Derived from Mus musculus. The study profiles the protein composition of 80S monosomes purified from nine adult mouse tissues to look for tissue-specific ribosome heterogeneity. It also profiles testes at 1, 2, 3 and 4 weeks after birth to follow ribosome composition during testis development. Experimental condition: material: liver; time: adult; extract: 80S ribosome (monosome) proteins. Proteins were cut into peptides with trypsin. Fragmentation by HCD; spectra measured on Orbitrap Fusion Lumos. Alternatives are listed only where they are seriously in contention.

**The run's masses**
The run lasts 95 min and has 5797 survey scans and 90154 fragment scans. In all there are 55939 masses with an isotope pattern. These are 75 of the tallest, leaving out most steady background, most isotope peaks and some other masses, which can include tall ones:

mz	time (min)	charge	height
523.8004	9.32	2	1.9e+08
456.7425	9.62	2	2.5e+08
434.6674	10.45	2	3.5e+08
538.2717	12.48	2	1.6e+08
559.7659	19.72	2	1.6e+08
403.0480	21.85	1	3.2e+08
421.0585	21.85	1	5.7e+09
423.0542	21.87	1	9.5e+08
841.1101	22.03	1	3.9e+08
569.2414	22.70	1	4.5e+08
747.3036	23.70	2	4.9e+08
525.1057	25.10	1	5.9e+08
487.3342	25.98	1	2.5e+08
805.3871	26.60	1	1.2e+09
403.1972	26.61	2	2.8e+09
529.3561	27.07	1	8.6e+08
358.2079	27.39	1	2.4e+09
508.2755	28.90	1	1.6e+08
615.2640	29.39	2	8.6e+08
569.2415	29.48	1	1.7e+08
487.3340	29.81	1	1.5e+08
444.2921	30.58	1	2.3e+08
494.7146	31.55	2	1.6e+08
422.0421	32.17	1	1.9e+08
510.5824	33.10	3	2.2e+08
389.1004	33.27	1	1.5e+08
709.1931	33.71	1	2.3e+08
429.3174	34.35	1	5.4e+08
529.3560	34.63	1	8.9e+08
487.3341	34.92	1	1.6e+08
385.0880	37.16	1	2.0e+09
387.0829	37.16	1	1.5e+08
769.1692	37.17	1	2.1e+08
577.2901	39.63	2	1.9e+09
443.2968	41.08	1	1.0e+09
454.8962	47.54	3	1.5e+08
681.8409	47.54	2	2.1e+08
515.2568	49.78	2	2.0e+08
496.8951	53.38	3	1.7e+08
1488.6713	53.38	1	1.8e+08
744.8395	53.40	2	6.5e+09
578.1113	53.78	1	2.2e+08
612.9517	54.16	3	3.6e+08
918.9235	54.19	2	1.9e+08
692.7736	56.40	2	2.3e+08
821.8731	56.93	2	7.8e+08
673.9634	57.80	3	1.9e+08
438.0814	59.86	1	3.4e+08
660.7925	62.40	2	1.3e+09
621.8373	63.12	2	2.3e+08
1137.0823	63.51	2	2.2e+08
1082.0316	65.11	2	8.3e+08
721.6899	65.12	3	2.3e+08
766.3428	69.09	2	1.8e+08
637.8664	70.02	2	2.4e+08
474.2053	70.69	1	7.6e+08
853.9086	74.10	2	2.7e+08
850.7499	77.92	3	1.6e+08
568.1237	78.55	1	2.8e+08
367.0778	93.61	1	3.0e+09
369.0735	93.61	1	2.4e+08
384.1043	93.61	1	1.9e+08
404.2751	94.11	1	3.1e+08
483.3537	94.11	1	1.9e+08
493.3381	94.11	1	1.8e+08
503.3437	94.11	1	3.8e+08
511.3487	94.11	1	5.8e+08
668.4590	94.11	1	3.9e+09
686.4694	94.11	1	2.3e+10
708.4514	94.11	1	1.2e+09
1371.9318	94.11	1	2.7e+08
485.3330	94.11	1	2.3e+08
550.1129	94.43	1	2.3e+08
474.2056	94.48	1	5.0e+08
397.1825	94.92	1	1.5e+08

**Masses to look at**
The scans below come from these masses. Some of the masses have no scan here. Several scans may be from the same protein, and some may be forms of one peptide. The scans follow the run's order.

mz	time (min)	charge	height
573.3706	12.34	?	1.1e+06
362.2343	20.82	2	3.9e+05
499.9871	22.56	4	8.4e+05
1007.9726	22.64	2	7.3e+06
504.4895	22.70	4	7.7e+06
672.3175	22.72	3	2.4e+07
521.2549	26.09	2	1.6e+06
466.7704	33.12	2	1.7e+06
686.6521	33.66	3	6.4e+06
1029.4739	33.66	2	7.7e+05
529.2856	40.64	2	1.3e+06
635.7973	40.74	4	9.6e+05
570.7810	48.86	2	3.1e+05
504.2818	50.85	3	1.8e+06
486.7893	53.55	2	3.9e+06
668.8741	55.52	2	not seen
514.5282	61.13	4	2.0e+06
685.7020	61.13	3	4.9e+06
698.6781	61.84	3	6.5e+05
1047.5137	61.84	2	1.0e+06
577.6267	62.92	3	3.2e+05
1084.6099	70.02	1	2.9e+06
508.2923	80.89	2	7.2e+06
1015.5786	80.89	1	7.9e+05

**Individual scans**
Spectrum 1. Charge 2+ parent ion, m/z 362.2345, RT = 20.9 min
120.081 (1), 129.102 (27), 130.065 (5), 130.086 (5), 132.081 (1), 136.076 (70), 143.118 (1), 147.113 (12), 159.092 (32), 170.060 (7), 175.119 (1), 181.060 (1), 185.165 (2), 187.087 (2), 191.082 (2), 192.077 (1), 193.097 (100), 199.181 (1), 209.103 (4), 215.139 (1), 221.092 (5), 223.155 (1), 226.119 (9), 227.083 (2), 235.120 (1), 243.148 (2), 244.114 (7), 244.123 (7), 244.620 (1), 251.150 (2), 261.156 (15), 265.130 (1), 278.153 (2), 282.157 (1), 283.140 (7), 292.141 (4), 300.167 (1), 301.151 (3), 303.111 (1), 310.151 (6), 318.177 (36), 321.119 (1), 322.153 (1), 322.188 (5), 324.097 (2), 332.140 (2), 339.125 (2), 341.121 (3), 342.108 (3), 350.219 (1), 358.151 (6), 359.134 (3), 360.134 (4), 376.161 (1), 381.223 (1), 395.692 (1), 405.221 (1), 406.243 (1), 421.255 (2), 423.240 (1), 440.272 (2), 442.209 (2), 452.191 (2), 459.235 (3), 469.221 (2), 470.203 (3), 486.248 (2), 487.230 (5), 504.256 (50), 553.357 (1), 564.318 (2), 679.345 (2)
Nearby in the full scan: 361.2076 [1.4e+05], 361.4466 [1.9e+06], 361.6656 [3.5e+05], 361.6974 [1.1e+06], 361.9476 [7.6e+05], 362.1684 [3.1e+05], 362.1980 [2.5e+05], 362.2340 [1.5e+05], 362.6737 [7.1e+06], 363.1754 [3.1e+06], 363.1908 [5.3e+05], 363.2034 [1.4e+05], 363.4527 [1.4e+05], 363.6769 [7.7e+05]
Peak labels: no assignments
Putative peptide: no reliable match

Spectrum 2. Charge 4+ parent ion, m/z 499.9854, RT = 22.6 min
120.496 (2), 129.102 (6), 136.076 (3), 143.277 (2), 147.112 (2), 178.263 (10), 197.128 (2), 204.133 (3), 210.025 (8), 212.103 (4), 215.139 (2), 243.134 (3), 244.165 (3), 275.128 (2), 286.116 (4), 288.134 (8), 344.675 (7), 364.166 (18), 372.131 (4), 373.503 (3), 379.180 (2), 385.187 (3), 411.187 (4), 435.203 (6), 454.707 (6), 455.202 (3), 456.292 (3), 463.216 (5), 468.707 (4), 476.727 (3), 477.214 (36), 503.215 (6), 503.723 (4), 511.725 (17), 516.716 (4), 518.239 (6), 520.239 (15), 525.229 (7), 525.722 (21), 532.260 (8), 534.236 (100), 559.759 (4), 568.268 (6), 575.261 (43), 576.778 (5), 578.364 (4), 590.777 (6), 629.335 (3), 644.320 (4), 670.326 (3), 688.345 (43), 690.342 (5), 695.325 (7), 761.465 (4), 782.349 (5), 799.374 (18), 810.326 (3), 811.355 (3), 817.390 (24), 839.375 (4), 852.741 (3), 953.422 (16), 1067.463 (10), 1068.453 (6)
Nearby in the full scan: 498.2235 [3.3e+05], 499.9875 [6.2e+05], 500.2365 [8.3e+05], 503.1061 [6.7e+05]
Peak labels: b10++ (534.236), y6 (575.261), y7 (688.345), b9++ (477.214), y8 (817.390), b10-NH3++ (525.722), y8-H2O (799.374), y3 (364.166), b9 (953.422), b10 (1067.463), b5 (532.260), y6++ (288.134), b10-H2O++ (525.229), b6 (695.325), y7++ (344.675), y4 (435.203), b11++ (590.777), y5 (518.239), y1-H2O (129.102), b7 (782.349), int(GT[-18.0106]AC[+57.0215]) (372.131), int(GT[-18.0106]A) (212.103), b9-NH3++ (468.707), b8-H2O++ (411.187), int(GNN) (286.116), b8 (839.375), y7-H2O (670.326), y2 (204.133), int(IE) (243.134), immonium Y (136.076), int(IE-CO) (215.139), y1 (147.112)
Putative peptide: TGVHHYSGNNIELGT[-18.0106]AC[+57.0215]GK 90%
Source protein: Large ribosomal subunit protein eL30 (Rpl30, P62889)

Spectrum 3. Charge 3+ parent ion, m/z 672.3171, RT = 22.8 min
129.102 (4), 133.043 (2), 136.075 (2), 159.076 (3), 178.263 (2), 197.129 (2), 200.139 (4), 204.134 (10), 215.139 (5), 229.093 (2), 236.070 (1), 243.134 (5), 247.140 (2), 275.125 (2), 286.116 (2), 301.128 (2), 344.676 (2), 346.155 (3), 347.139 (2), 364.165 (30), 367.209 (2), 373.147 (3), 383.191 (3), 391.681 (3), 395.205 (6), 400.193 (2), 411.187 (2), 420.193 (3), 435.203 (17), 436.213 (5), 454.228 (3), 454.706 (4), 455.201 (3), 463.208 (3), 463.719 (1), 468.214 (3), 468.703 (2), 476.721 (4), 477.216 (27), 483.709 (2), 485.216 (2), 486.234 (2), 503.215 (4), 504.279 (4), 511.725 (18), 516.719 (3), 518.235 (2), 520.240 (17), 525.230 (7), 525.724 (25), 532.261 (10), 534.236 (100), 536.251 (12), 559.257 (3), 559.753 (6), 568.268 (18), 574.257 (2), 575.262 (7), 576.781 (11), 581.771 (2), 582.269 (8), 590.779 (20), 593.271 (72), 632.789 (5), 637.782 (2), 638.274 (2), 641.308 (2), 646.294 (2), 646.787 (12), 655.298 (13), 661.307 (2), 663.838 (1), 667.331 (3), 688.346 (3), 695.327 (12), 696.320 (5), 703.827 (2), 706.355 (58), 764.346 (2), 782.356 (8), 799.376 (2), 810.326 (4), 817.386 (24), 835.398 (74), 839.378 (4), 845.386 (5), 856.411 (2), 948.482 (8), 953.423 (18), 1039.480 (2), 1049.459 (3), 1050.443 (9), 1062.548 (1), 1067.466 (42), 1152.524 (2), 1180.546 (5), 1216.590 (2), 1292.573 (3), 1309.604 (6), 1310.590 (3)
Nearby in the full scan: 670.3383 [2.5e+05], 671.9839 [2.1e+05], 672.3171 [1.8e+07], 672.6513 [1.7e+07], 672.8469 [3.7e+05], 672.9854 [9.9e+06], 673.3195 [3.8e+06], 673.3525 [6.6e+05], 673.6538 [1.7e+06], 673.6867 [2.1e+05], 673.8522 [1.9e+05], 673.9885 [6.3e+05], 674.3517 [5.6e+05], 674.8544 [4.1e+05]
Against scan 2, this peptide measures about 18.02 Da heavier. Shared peaks include scan 2's b9, b9++, b10, b10++, b11++, y2, y3 and y4. Moved by the same mass: that scan's y5 to 536.251, y6 to 593.271, y7 to 706.355, y8 to 835.398.
Peak labels: b10++ (534.236), y8 (835.398), y6 (593.271), y7 (706.355), b10 (1067.466), y3 (364.165), b9++ (477.216), b10-NH3++ (525.724), y8-H2O (817.386), b11++ (590.779), b9 (953.423), y4 (435.203), b12++ (655.298), y5 (536.251), b6 (695.327), b12-NH3++ (646.787), b5 (532.261), y2 (204.134), b10-NH3 (1050.443), b11-NH3++ (582.269), b7 (782.356), y9 (948.482), b10-H2O++ (525.230), y6-H2O (575.262), b12 (1309.604), b4 (395.205), b11 (1180.546), int(IE-CO) (215.139), int(IE) (243.134), b8 (839.378), y1-H2O (129.102), a6 (667.331), b2 (159.076), y7-H2O (688.346), b8++ (420.193), y3-H2O (346.155), int(SGNN) (373.147), b12-NH3 (1292.573), b7++ (391.681), b10-H2O (1049.459), b9-H2O++ (468.214), y7-H2O++ (344.676), int(HH) (275.125), int(GNN) (286.116), b12-H2O++ (646.294), int(NN) (229.093), int(HY) (301.128), immonium C(cam) (133.043), a4 (367.209), b9-NH3++ (468.703), immonium Y (136.075), y3-NH3 (347.139), y5-H2O (518.235), b11-H2O++ (581.771), b8-H2O++ (411.187), b7-H2O (764.346)
Putative peptide: TGVHHYSGNNIELGTAC[+57.0215]GK 99%
Source protein: Large ribosomal subunit protein eL30 (Rpl30, P62889)

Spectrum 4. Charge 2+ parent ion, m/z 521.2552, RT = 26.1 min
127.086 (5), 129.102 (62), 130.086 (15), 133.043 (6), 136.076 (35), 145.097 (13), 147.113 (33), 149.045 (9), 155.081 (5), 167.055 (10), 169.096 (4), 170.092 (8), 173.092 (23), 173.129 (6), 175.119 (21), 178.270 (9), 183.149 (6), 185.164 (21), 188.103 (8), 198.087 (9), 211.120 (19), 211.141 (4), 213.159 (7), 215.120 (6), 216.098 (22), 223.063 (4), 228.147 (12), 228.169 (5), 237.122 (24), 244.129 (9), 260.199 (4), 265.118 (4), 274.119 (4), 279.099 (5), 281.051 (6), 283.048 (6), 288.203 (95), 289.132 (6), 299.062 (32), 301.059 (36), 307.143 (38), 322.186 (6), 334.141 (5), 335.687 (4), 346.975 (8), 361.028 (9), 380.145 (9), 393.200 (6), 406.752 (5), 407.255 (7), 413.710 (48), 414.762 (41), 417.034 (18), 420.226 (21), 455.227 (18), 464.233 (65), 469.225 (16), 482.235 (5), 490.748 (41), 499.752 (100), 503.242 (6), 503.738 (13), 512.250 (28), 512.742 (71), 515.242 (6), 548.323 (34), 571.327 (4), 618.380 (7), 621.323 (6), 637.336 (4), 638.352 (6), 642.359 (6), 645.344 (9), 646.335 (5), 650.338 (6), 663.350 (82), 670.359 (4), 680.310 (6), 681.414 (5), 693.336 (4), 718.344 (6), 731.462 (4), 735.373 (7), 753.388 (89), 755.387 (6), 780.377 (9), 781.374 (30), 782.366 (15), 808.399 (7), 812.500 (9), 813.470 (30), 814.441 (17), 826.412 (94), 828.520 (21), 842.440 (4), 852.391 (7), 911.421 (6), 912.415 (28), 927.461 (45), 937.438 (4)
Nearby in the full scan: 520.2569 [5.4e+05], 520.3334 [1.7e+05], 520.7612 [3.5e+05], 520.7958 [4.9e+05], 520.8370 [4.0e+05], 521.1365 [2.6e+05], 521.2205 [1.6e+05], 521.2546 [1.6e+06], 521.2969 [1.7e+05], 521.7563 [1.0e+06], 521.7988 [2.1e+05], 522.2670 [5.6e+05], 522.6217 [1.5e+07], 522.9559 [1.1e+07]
Peak labels: y6 (826.412), y5 (663.350), precursor-NH3++ (512.742), y7++ (464.233), y1-H2O (129.102), y6++ (413.710), y7 (927.461), y2 (307.143), immonium Y (136.076), y4 (548.323), y1 (147.113), precursor-H2O++ (512.250), b2 (216.098), y3 (420.226), y7-H2O++ (455.227), y1-NH3 (130.086), b2-H2O (198.087), y5-H2O (645.344), int(TYD) (380.145), a2 (188.103), b6 (735.373), y6-H2O (808.399), immonium C(cam) (133.043), b6-NH3 (718.344), y2-H2O (289.132)
Putative peptide: [+43.0058]-ATYDKLC[+57.0215]K 85%
Source protein: Small ribosomal subunit protein eS25 (Rps25, P62852)

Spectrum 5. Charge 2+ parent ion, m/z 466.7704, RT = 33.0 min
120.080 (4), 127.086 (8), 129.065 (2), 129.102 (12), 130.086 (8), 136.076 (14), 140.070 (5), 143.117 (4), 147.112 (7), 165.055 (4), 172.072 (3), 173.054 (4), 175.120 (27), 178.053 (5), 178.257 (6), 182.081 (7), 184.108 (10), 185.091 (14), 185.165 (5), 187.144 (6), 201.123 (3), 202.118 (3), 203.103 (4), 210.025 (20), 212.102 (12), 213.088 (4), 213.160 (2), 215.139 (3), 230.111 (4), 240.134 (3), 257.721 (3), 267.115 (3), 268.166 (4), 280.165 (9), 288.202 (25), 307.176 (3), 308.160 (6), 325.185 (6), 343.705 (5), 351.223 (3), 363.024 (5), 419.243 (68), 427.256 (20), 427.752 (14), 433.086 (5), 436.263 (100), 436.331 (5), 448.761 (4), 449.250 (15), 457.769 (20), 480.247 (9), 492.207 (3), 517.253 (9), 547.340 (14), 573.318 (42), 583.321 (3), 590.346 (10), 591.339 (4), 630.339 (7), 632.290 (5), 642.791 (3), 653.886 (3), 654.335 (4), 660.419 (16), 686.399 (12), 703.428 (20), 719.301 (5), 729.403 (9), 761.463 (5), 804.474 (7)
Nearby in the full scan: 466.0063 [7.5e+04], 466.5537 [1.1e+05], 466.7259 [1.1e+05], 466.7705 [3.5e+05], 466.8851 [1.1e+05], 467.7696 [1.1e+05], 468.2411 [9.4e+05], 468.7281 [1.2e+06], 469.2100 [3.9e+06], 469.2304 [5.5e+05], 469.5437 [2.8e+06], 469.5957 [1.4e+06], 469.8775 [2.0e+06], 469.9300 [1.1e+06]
Peak labels: y3 (419.243), y4-NH3 (573.318), y1 (175.120), y2 (288.202), precursor-H2O++ (457.769), y5 (703.428), y5-NH3 (686.399), b2-H2O (212.102), y4 (590.346), y6 (804.474), b3-H2O (325.185), y5-NH3++ (343.705), b2 (230.111), b2-NH3 (213.088), a2 (202.118)
Putative peptide: QTLK[+43.0058]MIR 90%
Source protein: Large ribosomal subunit protein eL30 (Rpl30, P62889)

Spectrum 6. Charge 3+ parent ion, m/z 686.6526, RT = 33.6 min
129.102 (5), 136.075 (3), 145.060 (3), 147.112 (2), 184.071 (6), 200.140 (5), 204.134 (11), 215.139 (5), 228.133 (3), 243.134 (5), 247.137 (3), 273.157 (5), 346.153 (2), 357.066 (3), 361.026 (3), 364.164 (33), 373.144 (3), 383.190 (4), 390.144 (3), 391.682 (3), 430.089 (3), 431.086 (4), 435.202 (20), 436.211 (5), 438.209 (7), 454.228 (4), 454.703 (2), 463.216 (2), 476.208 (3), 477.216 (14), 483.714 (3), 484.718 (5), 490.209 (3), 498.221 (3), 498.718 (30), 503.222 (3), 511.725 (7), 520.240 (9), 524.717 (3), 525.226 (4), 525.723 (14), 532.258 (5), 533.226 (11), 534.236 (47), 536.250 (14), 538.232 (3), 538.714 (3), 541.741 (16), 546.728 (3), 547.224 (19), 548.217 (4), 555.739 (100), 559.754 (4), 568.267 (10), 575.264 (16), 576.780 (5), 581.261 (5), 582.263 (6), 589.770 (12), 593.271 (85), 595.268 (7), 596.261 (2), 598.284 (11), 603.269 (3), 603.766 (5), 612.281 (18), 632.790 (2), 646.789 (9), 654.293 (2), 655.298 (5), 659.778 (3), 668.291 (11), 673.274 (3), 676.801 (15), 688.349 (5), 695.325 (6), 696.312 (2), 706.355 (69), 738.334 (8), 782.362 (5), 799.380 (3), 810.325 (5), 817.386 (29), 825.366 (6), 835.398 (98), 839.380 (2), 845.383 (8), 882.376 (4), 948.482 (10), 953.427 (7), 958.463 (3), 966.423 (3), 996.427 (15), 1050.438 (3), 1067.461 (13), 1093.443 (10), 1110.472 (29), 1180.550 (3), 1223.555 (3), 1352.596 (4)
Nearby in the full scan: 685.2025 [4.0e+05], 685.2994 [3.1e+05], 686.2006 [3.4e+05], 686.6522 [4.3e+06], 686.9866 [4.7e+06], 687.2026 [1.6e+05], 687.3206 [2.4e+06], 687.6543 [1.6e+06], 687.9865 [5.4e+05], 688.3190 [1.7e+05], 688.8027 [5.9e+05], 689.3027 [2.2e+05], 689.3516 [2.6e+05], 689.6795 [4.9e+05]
Compared with scan 3, the neutral mass is about 43.01 Da heavier. The peaks in common include that scan's y2, y3, y4, y5, y6, y7, y8 and y9. Moved by the same mass: scan 3's b4 to 438.209, b5 to 575.264, b6 to 738.334, b7 to 825.366, b9 to 996.427.
Peak labels: b10++ (555.739), y8 (835.398), y6 (593.271), y7 (706.355), y3 (364.164), b9++ (498.718), y8-H2O (817.386), b10 (1110.472), y4 (435.202), b10-NH3++ (547.224), b11++ (612.281), b5 (575.264), b9 (996.427), b12++ (676.801), y5 (536.250), y2 (204.134), b12-NH3++ (668.291), y9 (948.482), b10-NH3 (1093.443), b6 (738.334), b4 (438.209), b7 (825.366), b2-H2O (184.071), int(NI-CO) (200.140), int(IE) (243.134), a3 (273.157), b11-NH3++ (603.766), int(IE-CO) (215.139), y1-H2O (129.102), y7-H2O (688.349), b12 (1352.596), b10-H2O++ (546.728), b11 (1223.555), b1 (145.060), b9-NH3++ (490.209), int(GTAC[+57.0215]) (390.144), int(SGNN) (373.144), b11-H2O++ (603.269), immonium Y (136.075), int(NI) (228.133), y1 (147.112), b16-NH3++ (839.380), y3-H2O (346.153)
Putative peptide: [+43.0058]-TGVHHYSGNNIELGTAC[+57.0215]GK 85%
Source protein: Large ribosomal subunit protein eL30 (Rpl30, P62889)

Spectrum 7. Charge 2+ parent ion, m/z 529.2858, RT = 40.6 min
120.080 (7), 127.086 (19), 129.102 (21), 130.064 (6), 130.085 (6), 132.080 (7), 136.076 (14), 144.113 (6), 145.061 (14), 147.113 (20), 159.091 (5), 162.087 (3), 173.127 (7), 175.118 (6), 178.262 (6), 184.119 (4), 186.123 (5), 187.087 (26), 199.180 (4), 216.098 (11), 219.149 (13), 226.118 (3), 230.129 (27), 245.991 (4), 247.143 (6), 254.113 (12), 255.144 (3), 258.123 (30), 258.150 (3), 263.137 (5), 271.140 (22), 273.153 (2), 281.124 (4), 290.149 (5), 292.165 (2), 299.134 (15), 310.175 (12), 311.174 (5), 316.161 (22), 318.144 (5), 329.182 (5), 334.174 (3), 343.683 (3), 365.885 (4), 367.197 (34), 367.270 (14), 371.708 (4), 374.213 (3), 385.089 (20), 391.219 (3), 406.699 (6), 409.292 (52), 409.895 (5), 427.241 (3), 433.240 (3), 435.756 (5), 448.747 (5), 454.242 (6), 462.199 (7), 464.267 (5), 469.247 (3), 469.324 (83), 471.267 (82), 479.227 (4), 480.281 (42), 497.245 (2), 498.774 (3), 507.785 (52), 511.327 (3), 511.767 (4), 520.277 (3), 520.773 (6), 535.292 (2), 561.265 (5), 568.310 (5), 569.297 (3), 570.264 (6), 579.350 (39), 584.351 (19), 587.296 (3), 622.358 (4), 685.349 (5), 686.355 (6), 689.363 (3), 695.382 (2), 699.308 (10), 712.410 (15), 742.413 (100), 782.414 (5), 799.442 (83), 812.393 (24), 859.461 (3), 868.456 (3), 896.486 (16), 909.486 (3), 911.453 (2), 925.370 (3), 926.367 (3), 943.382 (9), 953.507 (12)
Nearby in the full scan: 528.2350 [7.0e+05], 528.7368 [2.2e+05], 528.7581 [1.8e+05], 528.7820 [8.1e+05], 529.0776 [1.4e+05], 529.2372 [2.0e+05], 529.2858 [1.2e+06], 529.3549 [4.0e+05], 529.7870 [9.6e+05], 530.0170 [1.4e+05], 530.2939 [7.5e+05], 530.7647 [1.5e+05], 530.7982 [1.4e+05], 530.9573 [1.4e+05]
Peak labels: y6 (742.413), y4 (480.281), y5 (579.350), y3 (367.197), b3 (316.161), y1-H2O (129.102), y1 (147.113), y7-NH3 (896.486), b3-NH3 (299.134), immonium Y (136.076), b2 (145.061), y8-NH3 (953.507), y2 (310.175), b4-NH3 (462.199), y1-NH3 (130.085), precursor-NH3++ (520.773), y7-NH3++ (448.747), b5-NH3 (561.265), y6++ (371.708), b4 (479.227), precursor-H2O++ (520.277), int(LGY) (334.174), b8 (911.453), y2-H2O (292.165)
Putative peptide: SGK[+43.0058]YVLGYK 70% / [+43.0058]-SGKYVLGYK 20%
Source protein: Large ribosomal subunit protein eL30 (Rpl30, P62889)

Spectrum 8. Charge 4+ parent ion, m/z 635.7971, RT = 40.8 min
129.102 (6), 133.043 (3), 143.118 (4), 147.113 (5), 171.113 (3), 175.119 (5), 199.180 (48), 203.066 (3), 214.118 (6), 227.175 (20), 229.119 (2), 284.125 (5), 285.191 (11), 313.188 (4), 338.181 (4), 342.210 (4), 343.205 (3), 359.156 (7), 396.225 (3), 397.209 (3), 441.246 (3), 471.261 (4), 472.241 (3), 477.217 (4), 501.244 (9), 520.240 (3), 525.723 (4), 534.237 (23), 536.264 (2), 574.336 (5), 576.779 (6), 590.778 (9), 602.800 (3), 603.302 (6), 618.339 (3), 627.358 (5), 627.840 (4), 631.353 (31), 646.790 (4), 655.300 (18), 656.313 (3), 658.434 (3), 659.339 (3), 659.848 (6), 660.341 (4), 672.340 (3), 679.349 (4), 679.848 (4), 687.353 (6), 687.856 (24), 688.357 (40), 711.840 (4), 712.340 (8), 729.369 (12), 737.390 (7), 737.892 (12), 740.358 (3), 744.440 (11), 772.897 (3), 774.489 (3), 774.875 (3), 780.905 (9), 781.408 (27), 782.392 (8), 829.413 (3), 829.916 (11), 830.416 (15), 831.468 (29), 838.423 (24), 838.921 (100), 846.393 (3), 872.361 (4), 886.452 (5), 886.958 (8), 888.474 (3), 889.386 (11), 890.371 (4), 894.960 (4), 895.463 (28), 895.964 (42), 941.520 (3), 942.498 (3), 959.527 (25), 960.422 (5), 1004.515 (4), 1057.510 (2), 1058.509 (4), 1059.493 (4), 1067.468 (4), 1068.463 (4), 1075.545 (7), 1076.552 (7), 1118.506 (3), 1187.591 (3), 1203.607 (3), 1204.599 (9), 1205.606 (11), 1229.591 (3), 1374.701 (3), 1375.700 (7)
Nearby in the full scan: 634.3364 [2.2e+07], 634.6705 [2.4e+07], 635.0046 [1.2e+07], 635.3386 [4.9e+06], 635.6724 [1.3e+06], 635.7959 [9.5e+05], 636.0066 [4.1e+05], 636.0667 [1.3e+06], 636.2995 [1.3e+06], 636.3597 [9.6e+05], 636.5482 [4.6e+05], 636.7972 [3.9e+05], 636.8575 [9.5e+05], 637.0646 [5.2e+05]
Peak labels: b10++ (534.237), b12++ (655.300), y5 (729.369), y6 (889.386), y3 (501.244), b11++ (590.778), y5-NH3 (712.340), y7 (960.422), y1 (175.119), y6-NH3 (872.361), b9++ (477.217), b13++ (711.840), b10-NH3++ (525.723), b12-NH3++ (646.790), b10 isotope (1068.463), b10 (1067.468), y2 (338.181), y9 (1118.506), b14++ (740.358), immonium C(cam) (133.043), y4 (672.340)
Putative peptide: TGVHHYSGNNIELGTAC[+57.0215]GK[+43.0058]YYR 40%
Source protein: Large ribosomal subunit protein eL30 (Rpl30, P62889), if the peptide is right

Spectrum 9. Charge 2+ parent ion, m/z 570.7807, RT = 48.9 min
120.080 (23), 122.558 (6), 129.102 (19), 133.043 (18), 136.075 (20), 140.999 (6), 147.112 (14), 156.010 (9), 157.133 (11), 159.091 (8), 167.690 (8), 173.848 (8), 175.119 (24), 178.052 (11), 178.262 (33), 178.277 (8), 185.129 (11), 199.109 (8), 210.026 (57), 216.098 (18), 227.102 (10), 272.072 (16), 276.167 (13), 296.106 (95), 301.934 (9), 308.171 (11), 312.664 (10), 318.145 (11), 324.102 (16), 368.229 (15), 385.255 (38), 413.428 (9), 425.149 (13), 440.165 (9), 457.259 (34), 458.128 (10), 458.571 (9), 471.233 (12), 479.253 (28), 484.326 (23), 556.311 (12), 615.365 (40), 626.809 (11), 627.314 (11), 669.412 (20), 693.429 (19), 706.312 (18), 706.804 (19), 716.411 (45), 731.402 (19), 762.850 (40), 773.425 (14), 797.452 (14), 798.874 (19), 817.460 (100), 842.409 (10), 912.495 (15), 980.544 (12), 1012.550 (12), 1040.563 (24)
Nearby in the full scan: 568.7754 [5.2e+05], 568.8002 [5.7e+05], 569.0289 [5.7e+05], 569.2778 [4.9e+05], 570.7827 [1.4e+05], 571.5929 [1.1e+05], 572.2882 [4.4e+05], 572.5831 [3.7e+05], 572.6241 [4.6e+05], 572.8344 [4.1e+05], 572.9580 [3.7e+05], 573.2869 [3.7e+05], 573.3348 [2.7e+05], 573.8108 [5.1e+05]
Peak labels: y7 (817.460), a2 (296.106), y6 (716.411), y5 (615.365), y3 (385.255), y1 (175.119), y4 (484.326), immonium Y (136.075), a1 (133.043), b2 (324.102), y3-NH3 (368.229), b3 (425.149)
Putative peptide: C[+57.0215]YTTMVPLR 99%
Source protein: Immunoglobulin J chain (Jchain, P01592)

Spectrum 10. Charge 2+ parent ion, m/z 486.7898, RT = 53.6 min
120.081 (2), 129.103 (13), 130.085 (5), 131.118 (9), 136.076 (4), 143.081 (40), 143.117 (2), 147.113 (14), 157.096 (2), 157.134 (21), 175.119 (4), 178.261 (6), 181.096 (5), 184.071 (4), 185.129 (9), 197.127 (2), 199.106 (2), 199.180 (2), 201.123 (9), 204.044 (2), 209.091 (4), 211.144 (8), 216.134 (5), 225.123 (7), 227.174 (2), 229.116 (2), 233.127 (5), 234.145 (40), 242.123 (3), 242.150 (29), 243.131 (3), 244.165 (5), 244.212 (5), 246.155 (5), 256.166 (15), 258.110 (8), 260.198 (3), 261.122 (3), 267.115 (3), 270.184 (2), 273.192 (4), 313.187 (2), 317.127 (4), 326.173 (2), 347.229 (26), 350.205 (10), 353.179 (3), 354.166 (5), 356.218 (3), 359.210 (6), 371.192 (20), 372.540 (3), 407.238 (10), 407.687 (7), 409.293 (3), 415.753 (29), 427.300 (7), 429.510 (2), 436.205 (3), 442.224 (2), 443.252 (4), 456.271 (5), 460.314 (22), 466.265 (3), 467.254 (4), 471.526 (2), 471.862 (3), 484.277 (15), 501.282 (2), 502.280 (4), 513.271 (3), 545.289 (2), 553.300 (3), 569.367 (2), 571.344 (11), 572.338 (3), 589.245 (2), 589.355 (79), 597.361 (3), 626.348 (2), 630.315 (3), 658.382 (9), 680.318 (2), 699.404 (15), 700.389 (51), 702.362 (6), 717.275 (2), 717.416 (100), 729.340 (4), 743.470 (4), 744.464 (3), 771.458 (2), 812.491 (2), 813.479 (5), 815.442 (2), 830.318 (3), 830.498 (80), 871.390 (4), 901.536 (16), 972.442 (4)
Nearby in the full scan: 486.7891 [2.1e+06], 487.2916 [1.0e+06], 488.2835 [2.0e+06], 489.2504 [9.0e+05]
Peak labels: y6 (717.416), y7 (830.498), y5 (589.355), y6-NH3 (700.389), y2 (234.145), b2 (143.081), int(LQ) (242.150), y7++ (415.753), y3 (347.229), y4 (460.314), int(AL-CO) (157.134), int(LQE) (371.192), y8 (901.536), int(LQEL) (484.277), b3 (256.166), y6-H2O (699.404), y1 (147.113), y1-H2O (129.103), y5-H2O (571.344), y7-NH3++ (407.238), y6-H2O++ (350.205), int(AL) (185.129), int(LS) (201.123), int(QE) (258.110), y6++ (359.210), y7-NH3 (813.479), y1-NH3 (130.085), y2-H2O (216.134), int(ELLS) (443.252), b5 (513.271), int(ELL) (356.218), int(LQE-H2O) (353.179), int(LL-CO) (199.180), y7-H2O (812.491), int(LL) (227.174), int(ALQ) (313.187), b6 (626.348)
Putative peptide: AALQELLSK 99%
Source protein: Small ribosomal subunit protein eS25 (Rps25, P62852)

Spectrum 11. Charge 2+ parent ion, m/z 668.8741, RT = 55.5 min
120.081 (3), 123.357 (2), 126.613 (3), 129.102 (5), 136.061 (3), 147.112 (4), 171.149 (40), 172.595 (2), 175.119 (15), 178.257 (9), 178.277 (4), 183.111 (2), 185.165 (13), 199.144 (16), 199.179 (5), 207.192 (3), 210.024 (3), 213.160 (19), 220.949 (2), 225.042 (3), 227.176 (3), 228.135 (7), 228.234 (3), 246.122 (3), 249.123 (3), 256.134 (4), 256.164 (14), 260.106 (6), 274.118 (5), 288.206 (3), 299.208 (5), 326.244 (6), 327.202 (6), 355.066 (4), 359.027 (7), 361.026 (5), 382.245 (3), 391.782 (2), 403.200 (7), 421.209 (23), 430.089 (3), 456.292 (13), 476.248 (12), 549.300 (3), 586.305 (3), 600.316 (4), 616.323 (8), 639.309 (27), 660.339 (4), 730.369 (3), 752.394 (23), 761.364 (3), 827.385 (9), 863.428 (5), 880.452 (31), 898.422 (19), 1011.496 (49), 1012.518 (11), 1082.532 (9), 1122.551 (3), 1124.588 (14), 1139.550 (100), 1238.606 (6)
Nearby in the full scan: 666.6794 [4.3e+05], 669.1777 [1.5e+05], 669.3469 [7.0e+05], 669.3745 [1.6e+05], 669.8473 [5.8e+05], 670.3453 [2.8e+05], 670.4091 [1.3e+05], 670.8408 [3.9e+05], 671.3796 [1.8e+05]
Peak labels: y9 (1011.496), y8 (898.422), b2 (213.160), y1 (175.119), y10 (1124.588), y4 (456.292), a2 (185.165), y7 (827.385), y5 (616.323), b3 (326.244), y6 (730.369), y2 (288.206)
Putative peptide: LVILAN[-17.0265]NC[+57.0215]PALR 70%
Source protein: Large ribosomal subunit protein eL30 (Rpl30, P62889), if the peptide is right

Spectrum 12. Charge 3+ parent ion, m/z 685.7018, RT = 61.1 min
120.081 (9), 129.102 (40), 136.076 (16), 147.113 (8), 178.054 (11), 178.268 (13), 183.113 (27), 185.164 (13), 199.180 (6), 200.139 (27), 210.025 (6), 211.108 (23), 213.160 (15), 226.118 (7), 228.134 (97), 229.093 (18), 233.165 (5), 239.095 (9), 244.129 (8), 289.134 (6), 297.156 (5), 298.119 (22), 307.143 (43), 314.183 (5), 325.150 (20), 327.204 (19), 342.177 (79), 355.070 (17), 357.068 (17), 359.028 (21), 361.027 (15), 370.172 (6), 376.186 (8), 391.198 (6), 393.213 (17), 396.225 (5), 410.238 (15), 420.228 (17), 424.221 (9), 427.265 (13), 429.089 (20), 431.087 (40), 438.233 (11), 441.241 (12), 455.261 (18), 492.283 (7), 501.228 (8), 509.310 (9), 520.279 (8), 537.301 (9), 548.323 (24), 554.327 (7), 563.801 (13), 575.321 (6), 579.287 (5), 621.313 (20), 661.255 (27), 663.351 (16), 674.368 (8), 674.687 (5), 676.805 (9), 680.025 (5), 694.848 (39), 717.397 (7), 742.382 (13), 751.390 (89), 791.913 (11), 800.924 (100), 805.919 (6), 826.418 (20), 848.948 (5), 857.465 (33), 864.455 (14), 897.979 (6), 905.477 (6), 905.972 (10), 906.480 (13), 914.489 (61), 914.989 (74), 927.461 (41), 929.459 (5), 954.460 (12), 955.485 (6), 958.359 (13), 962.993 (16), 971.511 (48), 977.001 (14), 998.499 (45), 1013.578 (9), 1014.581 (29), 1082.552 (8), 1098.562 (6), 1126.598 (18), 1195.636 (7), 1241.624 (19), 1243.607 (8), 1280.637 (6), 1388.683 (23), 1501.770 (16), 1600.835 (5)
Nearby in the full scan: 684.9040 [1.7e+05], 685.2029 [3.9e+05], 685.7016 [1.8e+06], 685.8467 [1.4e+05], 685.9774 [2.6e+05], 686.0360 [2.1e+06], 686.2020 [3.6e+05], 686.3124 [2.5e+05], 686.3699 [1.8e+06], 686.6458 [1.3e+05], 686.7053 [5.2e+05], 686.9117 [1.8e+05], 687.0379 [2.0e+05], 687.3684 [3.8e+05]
Relative to scan 4, the neutral mass is about 1013.59 Da heavier. Recurring here: that scan's y1, y2, y3, y4, y5, y6 and y7.
Peak labels: y13++ (800.924), b2 (228.134), y12++ (751.390), b3 (342.177), y15++ isotope (914.989), y15++ (914.489), y16++ (971.511), y8 (998.499), y2 (307.143), y7 (927.461), y1-H2O (129.102), y11++ (694.848), y14++ (857.465), a2 (200.139), y4 (548.323), b2-NH3 (211.108), y11 (1388.683), b3-NH3 (325.150), y6 (826.418), y10++ (621.313), y10 (1241.624), int(NLV) (327.204), y9 (1126.598), int(NN) (229.093), b4 (455.261), y3 (420.228), y5 (663.351), y16-NH3++ (962.993), y12 (1501.770), immonium Y (136.076), int(LV) (213.160), y15-NH3++ isotope (906.480), y9++ (563.801), a4 (427.265), int(LV-CO) (185.164), y12-H2O++ (742.382), b4-NH3 (438.233), y13-H2O++ (791.913), y15-NH3++ (905.972), immonium F (120.081), b5-NH3 (537.301), int(LFD) (376.186), y1 (147.113), int(DK) (244.129), int(YDKL) (520.279), b5 (554.327), int(FDK) (391.198), y15-H2O++ (905.477), y2-H2O (289.134), precursor-NH3+++ (680.025), a3 (314.183), y13 (1600.835), y14-NH3++ (848.948)
Putative peptide: LNNLVLFDKATYDKLC[+57.0215]K 99%
Source protein: Small ribosomal subunit protein eS25 (Rps25, P62852)

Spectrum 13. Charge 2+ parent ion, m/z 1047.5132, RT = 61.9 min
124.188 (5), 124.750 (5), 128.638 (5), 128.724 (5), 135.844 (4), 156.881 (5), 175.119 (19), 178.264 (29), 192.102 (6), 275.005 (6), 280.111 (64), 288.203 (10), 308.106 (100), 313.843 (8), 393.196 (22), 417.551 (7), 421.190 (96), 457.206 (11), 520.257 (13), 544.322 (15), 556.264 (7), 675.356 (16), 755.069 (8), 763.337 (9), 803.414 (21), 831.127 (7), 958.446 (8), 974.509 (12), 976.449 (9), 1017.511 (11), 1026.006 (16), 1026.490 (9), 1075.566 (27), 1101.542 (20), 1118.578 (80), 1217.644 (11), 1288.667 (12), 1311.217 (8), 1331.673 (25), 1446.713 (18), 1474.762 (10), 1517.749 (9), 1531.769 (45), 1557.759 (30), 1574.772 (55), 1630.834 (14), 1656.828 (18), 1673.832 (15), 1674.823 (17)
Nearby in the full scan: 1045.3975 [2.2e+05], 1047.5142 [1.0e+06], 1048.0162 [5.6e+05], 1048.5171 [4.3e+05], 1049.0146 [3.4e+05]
Peak labels: b2 (308.106), b3 (421.190), y9 (1118.578), a2 (280.111), y14 (1574.772), y14-NH3 (1557.759), y11 (1331.673), a3 (393.196), y6 (803.414), y9-NH3 (1101.542), y1 (175.119), y15-NH3 (1656.828), y12 (1446.713), y15 isotope (1674.823), y5 (675.356), y4 (544.322), y15 (1673.832), b4 (520.257), y7 (974.509), y10 (1217.644), y2 (288.203), y13 (1517.749), b7 (763.337), b9 (976.449), b9-H2O (958.446)
Putative peptide: C[+57.0215]FIVGADNVGSK[+43.0058]QMQQIR 90%
Source protein: Large ribosomal subunit protein uL10 (Rplp0, P14869)

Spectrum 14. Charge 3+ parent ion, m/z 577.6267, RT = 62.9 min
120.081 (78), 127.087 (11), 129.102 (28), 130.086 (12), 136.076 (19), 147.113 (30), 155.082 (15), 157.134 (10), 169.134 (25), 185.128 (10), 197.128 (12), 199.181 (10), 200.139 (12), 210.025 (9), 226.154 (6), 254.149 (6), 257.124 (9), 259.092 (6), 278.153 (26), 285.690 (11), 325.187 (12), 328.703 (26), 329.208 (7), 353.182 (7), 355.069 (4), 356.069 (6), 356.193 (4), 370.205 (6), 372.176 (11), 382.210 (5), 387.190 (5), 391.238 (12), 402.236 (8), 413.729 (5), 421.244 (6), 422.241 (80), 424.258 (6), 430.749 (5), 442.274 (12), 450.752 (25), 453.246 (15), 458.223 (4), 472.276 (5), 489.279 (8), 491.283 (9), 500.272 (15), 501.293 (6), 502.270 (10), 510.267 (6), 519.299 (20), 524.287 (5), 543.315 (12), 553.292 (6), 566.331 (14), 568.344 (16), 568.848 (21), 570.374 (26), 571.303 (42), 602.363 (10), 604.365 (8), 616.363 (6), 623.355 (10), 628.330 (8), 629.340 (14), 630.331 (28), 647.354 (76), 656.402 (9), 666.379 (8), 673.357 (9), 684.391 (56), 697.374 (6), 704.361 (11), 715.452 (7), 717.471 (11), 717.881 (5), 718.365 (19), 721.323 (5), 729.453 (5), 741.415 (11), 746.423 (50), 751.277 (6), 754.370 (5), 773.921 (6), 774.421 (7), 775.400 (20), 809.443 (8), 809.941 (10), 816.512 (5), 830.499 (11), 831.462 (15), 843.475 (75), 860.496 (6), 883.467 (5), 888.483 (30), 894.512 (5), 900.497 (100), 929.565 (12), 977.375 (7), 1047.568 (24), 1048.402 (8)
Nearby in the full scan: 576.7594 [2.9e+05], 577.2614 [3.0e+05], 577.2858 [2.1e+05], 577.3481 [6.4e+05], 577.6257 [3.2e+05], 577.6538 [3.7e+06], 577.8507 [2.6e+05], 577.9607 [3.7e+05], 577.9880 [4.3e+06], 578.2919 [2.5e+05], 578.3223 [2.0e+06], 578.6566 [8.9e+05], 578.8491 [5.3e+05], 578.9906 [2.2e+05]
Peak labels: y1 (147.113), y1-H2O (129.102), y5 (570.374), y9-NH3++ (519.299), immonium Y (136.076), y1-NH3 (130.086), y5++ (285.690), b8 (1048.402), b7 (977.375)
Putative peptide: [-17.0265]-QWYESHYALPLGRK 90%
Source protein: Small ribosomal subunit protein eS8 (Rps8, P62242)
Probably mixed in: IAKEEIFGPVQQIMK [z=3] - b2 (185.128), y2 (278.153), y3 (391.238), y5 (647.354), b6 (684.391), y6 (746.423), b7 (831.462), y7 (843.475), b8 (888.483), y8 (900.497), y9 (1047.568)

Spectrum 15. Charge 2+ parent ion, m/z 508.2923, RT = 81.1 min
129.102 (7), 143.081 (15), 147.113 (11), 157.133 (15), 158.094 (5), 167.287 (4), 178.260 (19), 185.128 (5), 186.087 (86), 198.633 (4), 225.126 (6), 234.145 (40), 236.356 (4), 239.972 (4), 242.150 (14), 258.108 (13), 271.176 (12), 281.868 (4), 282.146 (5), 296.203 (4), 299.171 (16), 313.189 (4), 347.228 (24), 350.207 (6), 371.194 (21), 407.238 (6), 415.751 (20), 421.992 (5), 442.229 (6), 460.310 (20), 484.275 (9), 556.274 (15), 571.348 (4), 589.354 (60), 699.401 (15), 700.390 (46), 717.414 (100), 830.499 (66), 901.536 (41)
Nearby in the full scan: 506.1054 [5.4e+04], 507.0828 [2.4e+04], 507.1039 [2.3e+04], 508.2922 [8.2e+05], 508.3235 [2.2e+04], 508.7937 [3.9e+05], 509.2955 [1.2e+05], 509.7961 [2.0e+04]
Relative to scan 10, the neutral mass is about 43.00 Da heavier. Recurring here: that scan's y2, y3, y4, y5, y6, y7, y7++ and y8. Moved by the same mass: scan 10's b2 to 186.087, b3 to 299.171, b5 to 556.274.
Peak labels: y6 (717.414), b2 (186.087), y7 (830.499), y5 (589.354), y6-NH3 (700.390), y8 (901.536), y2 (234.145), y3 (347.228), int(LQE) (371.194), y7++ (415.751), y4 (460.310), b3 (299.171), int(AL-CO) (157.133), b5 (556.274), y6-H2O (699.401), int(LQ) (242.150), int(QE) (258.108), a3 (271.176), y1 (147.113), int(LQEL) (484.275), y1-H2O (129.102), int(ALQE) (442.229), y6-H2O++ (350.207), y7-NH3++ (407.238), int(AL) (185.128), a2 (158.094), y5-H2O (571.348), int(ALQ) (313.189)
Putative peptide: [+43.0058]-AALQELLSK 85%
Source protein: Small ribosomal subunit protein eS25 (Rps25, P62852)

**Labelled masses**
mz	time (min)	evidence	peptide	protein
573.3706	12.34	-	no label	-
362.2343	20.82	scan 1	no label	-
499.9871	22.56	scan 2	TGVHHYSGNNIELGT[-18.0106]AC[+57.0215]GK	Rpl30
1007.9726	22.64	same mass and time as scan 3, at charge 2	TGVHHYSGNNIELGTAC[+57.0215]GK	Rpl30
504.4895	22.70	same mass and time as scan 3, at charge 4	TGVHHYSGNNIELGTAC[+57.0215]GK	Rpl30
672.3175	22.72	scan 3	TGVHHYSGNNIELGTAC[+57.0215]GK	Rpl30
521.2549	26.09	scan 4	[+43.0058]-ATYDKLC[+57.0215]K	Rps25
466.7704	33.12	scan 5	QTLK[+43.0058]MIR	Rpl30
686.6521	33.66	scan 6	[+43.0058]-TGVHHYSGNNIELGTAC[+57.0215]GK	Rpl30
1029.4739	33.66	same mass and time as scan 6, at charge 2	[+43.0058]-TGVHHYSGNNIELGTAC[+57.0215]GK	Rpl30
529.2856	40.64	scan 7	SGK[+43.0058]YVLGYK (site uncertain)	Rpl30
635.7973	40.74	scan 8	TGVHHYSGNNIELGTAC[+57.0215]GK[+43.0058]YYR (only a guess)	Rpl30, if the peptide is right
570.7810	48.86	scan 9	C[+57.0215]YTTMVPLR	Jchain
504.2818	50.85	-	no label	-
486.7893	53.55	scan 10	AALQELLSK	Rps25
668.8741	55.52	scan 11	LVILAN[-17.0265]NC[+57.0215]PALR (uncertain)	Rpl30, if the peptide is right
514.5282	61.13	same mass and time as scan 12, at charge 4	LNNLVLFDKATYDKLC[+57.0215]K	Rps25
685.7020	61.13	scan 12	LNNLVLFDKATYDKLC[+57.0215]K	Rps25
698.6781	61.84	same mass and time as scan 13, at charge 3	C[+57.0215]FIVGADNVGSK[+43.0058]QMQQIR	Rplp0
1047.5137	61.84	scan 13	C[+57.0215]FIVGADNVGSK[+43.0058]QMQQIR	Rplp0
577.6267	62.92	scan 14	[-17.0265]-QWYESHYALPLGRK	Rps8
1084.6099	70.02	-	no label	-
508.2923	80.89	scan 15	[+43.0058]-AALQELLSK	Rps25
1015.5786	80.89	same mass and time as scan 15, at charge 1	[+43.0058]-AALQELLSK	Rps25

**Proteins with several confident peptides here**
- Scans 2, 3, 5, 6 and 7: 3 peptides of Large ribosomal subunit protein eL30 (Rpl30, P62889). These scans cover residues 24-39 and 69-87 of its 115 residues. Scans 8 and 11 may belong here too.
- Scans 4, 10, 12 and 15: 3 peptides of Small ribosomal subunit protein eS25 (Rps25, P62852). These scans cover residues 44-60 and 86-94 of its 125 residues.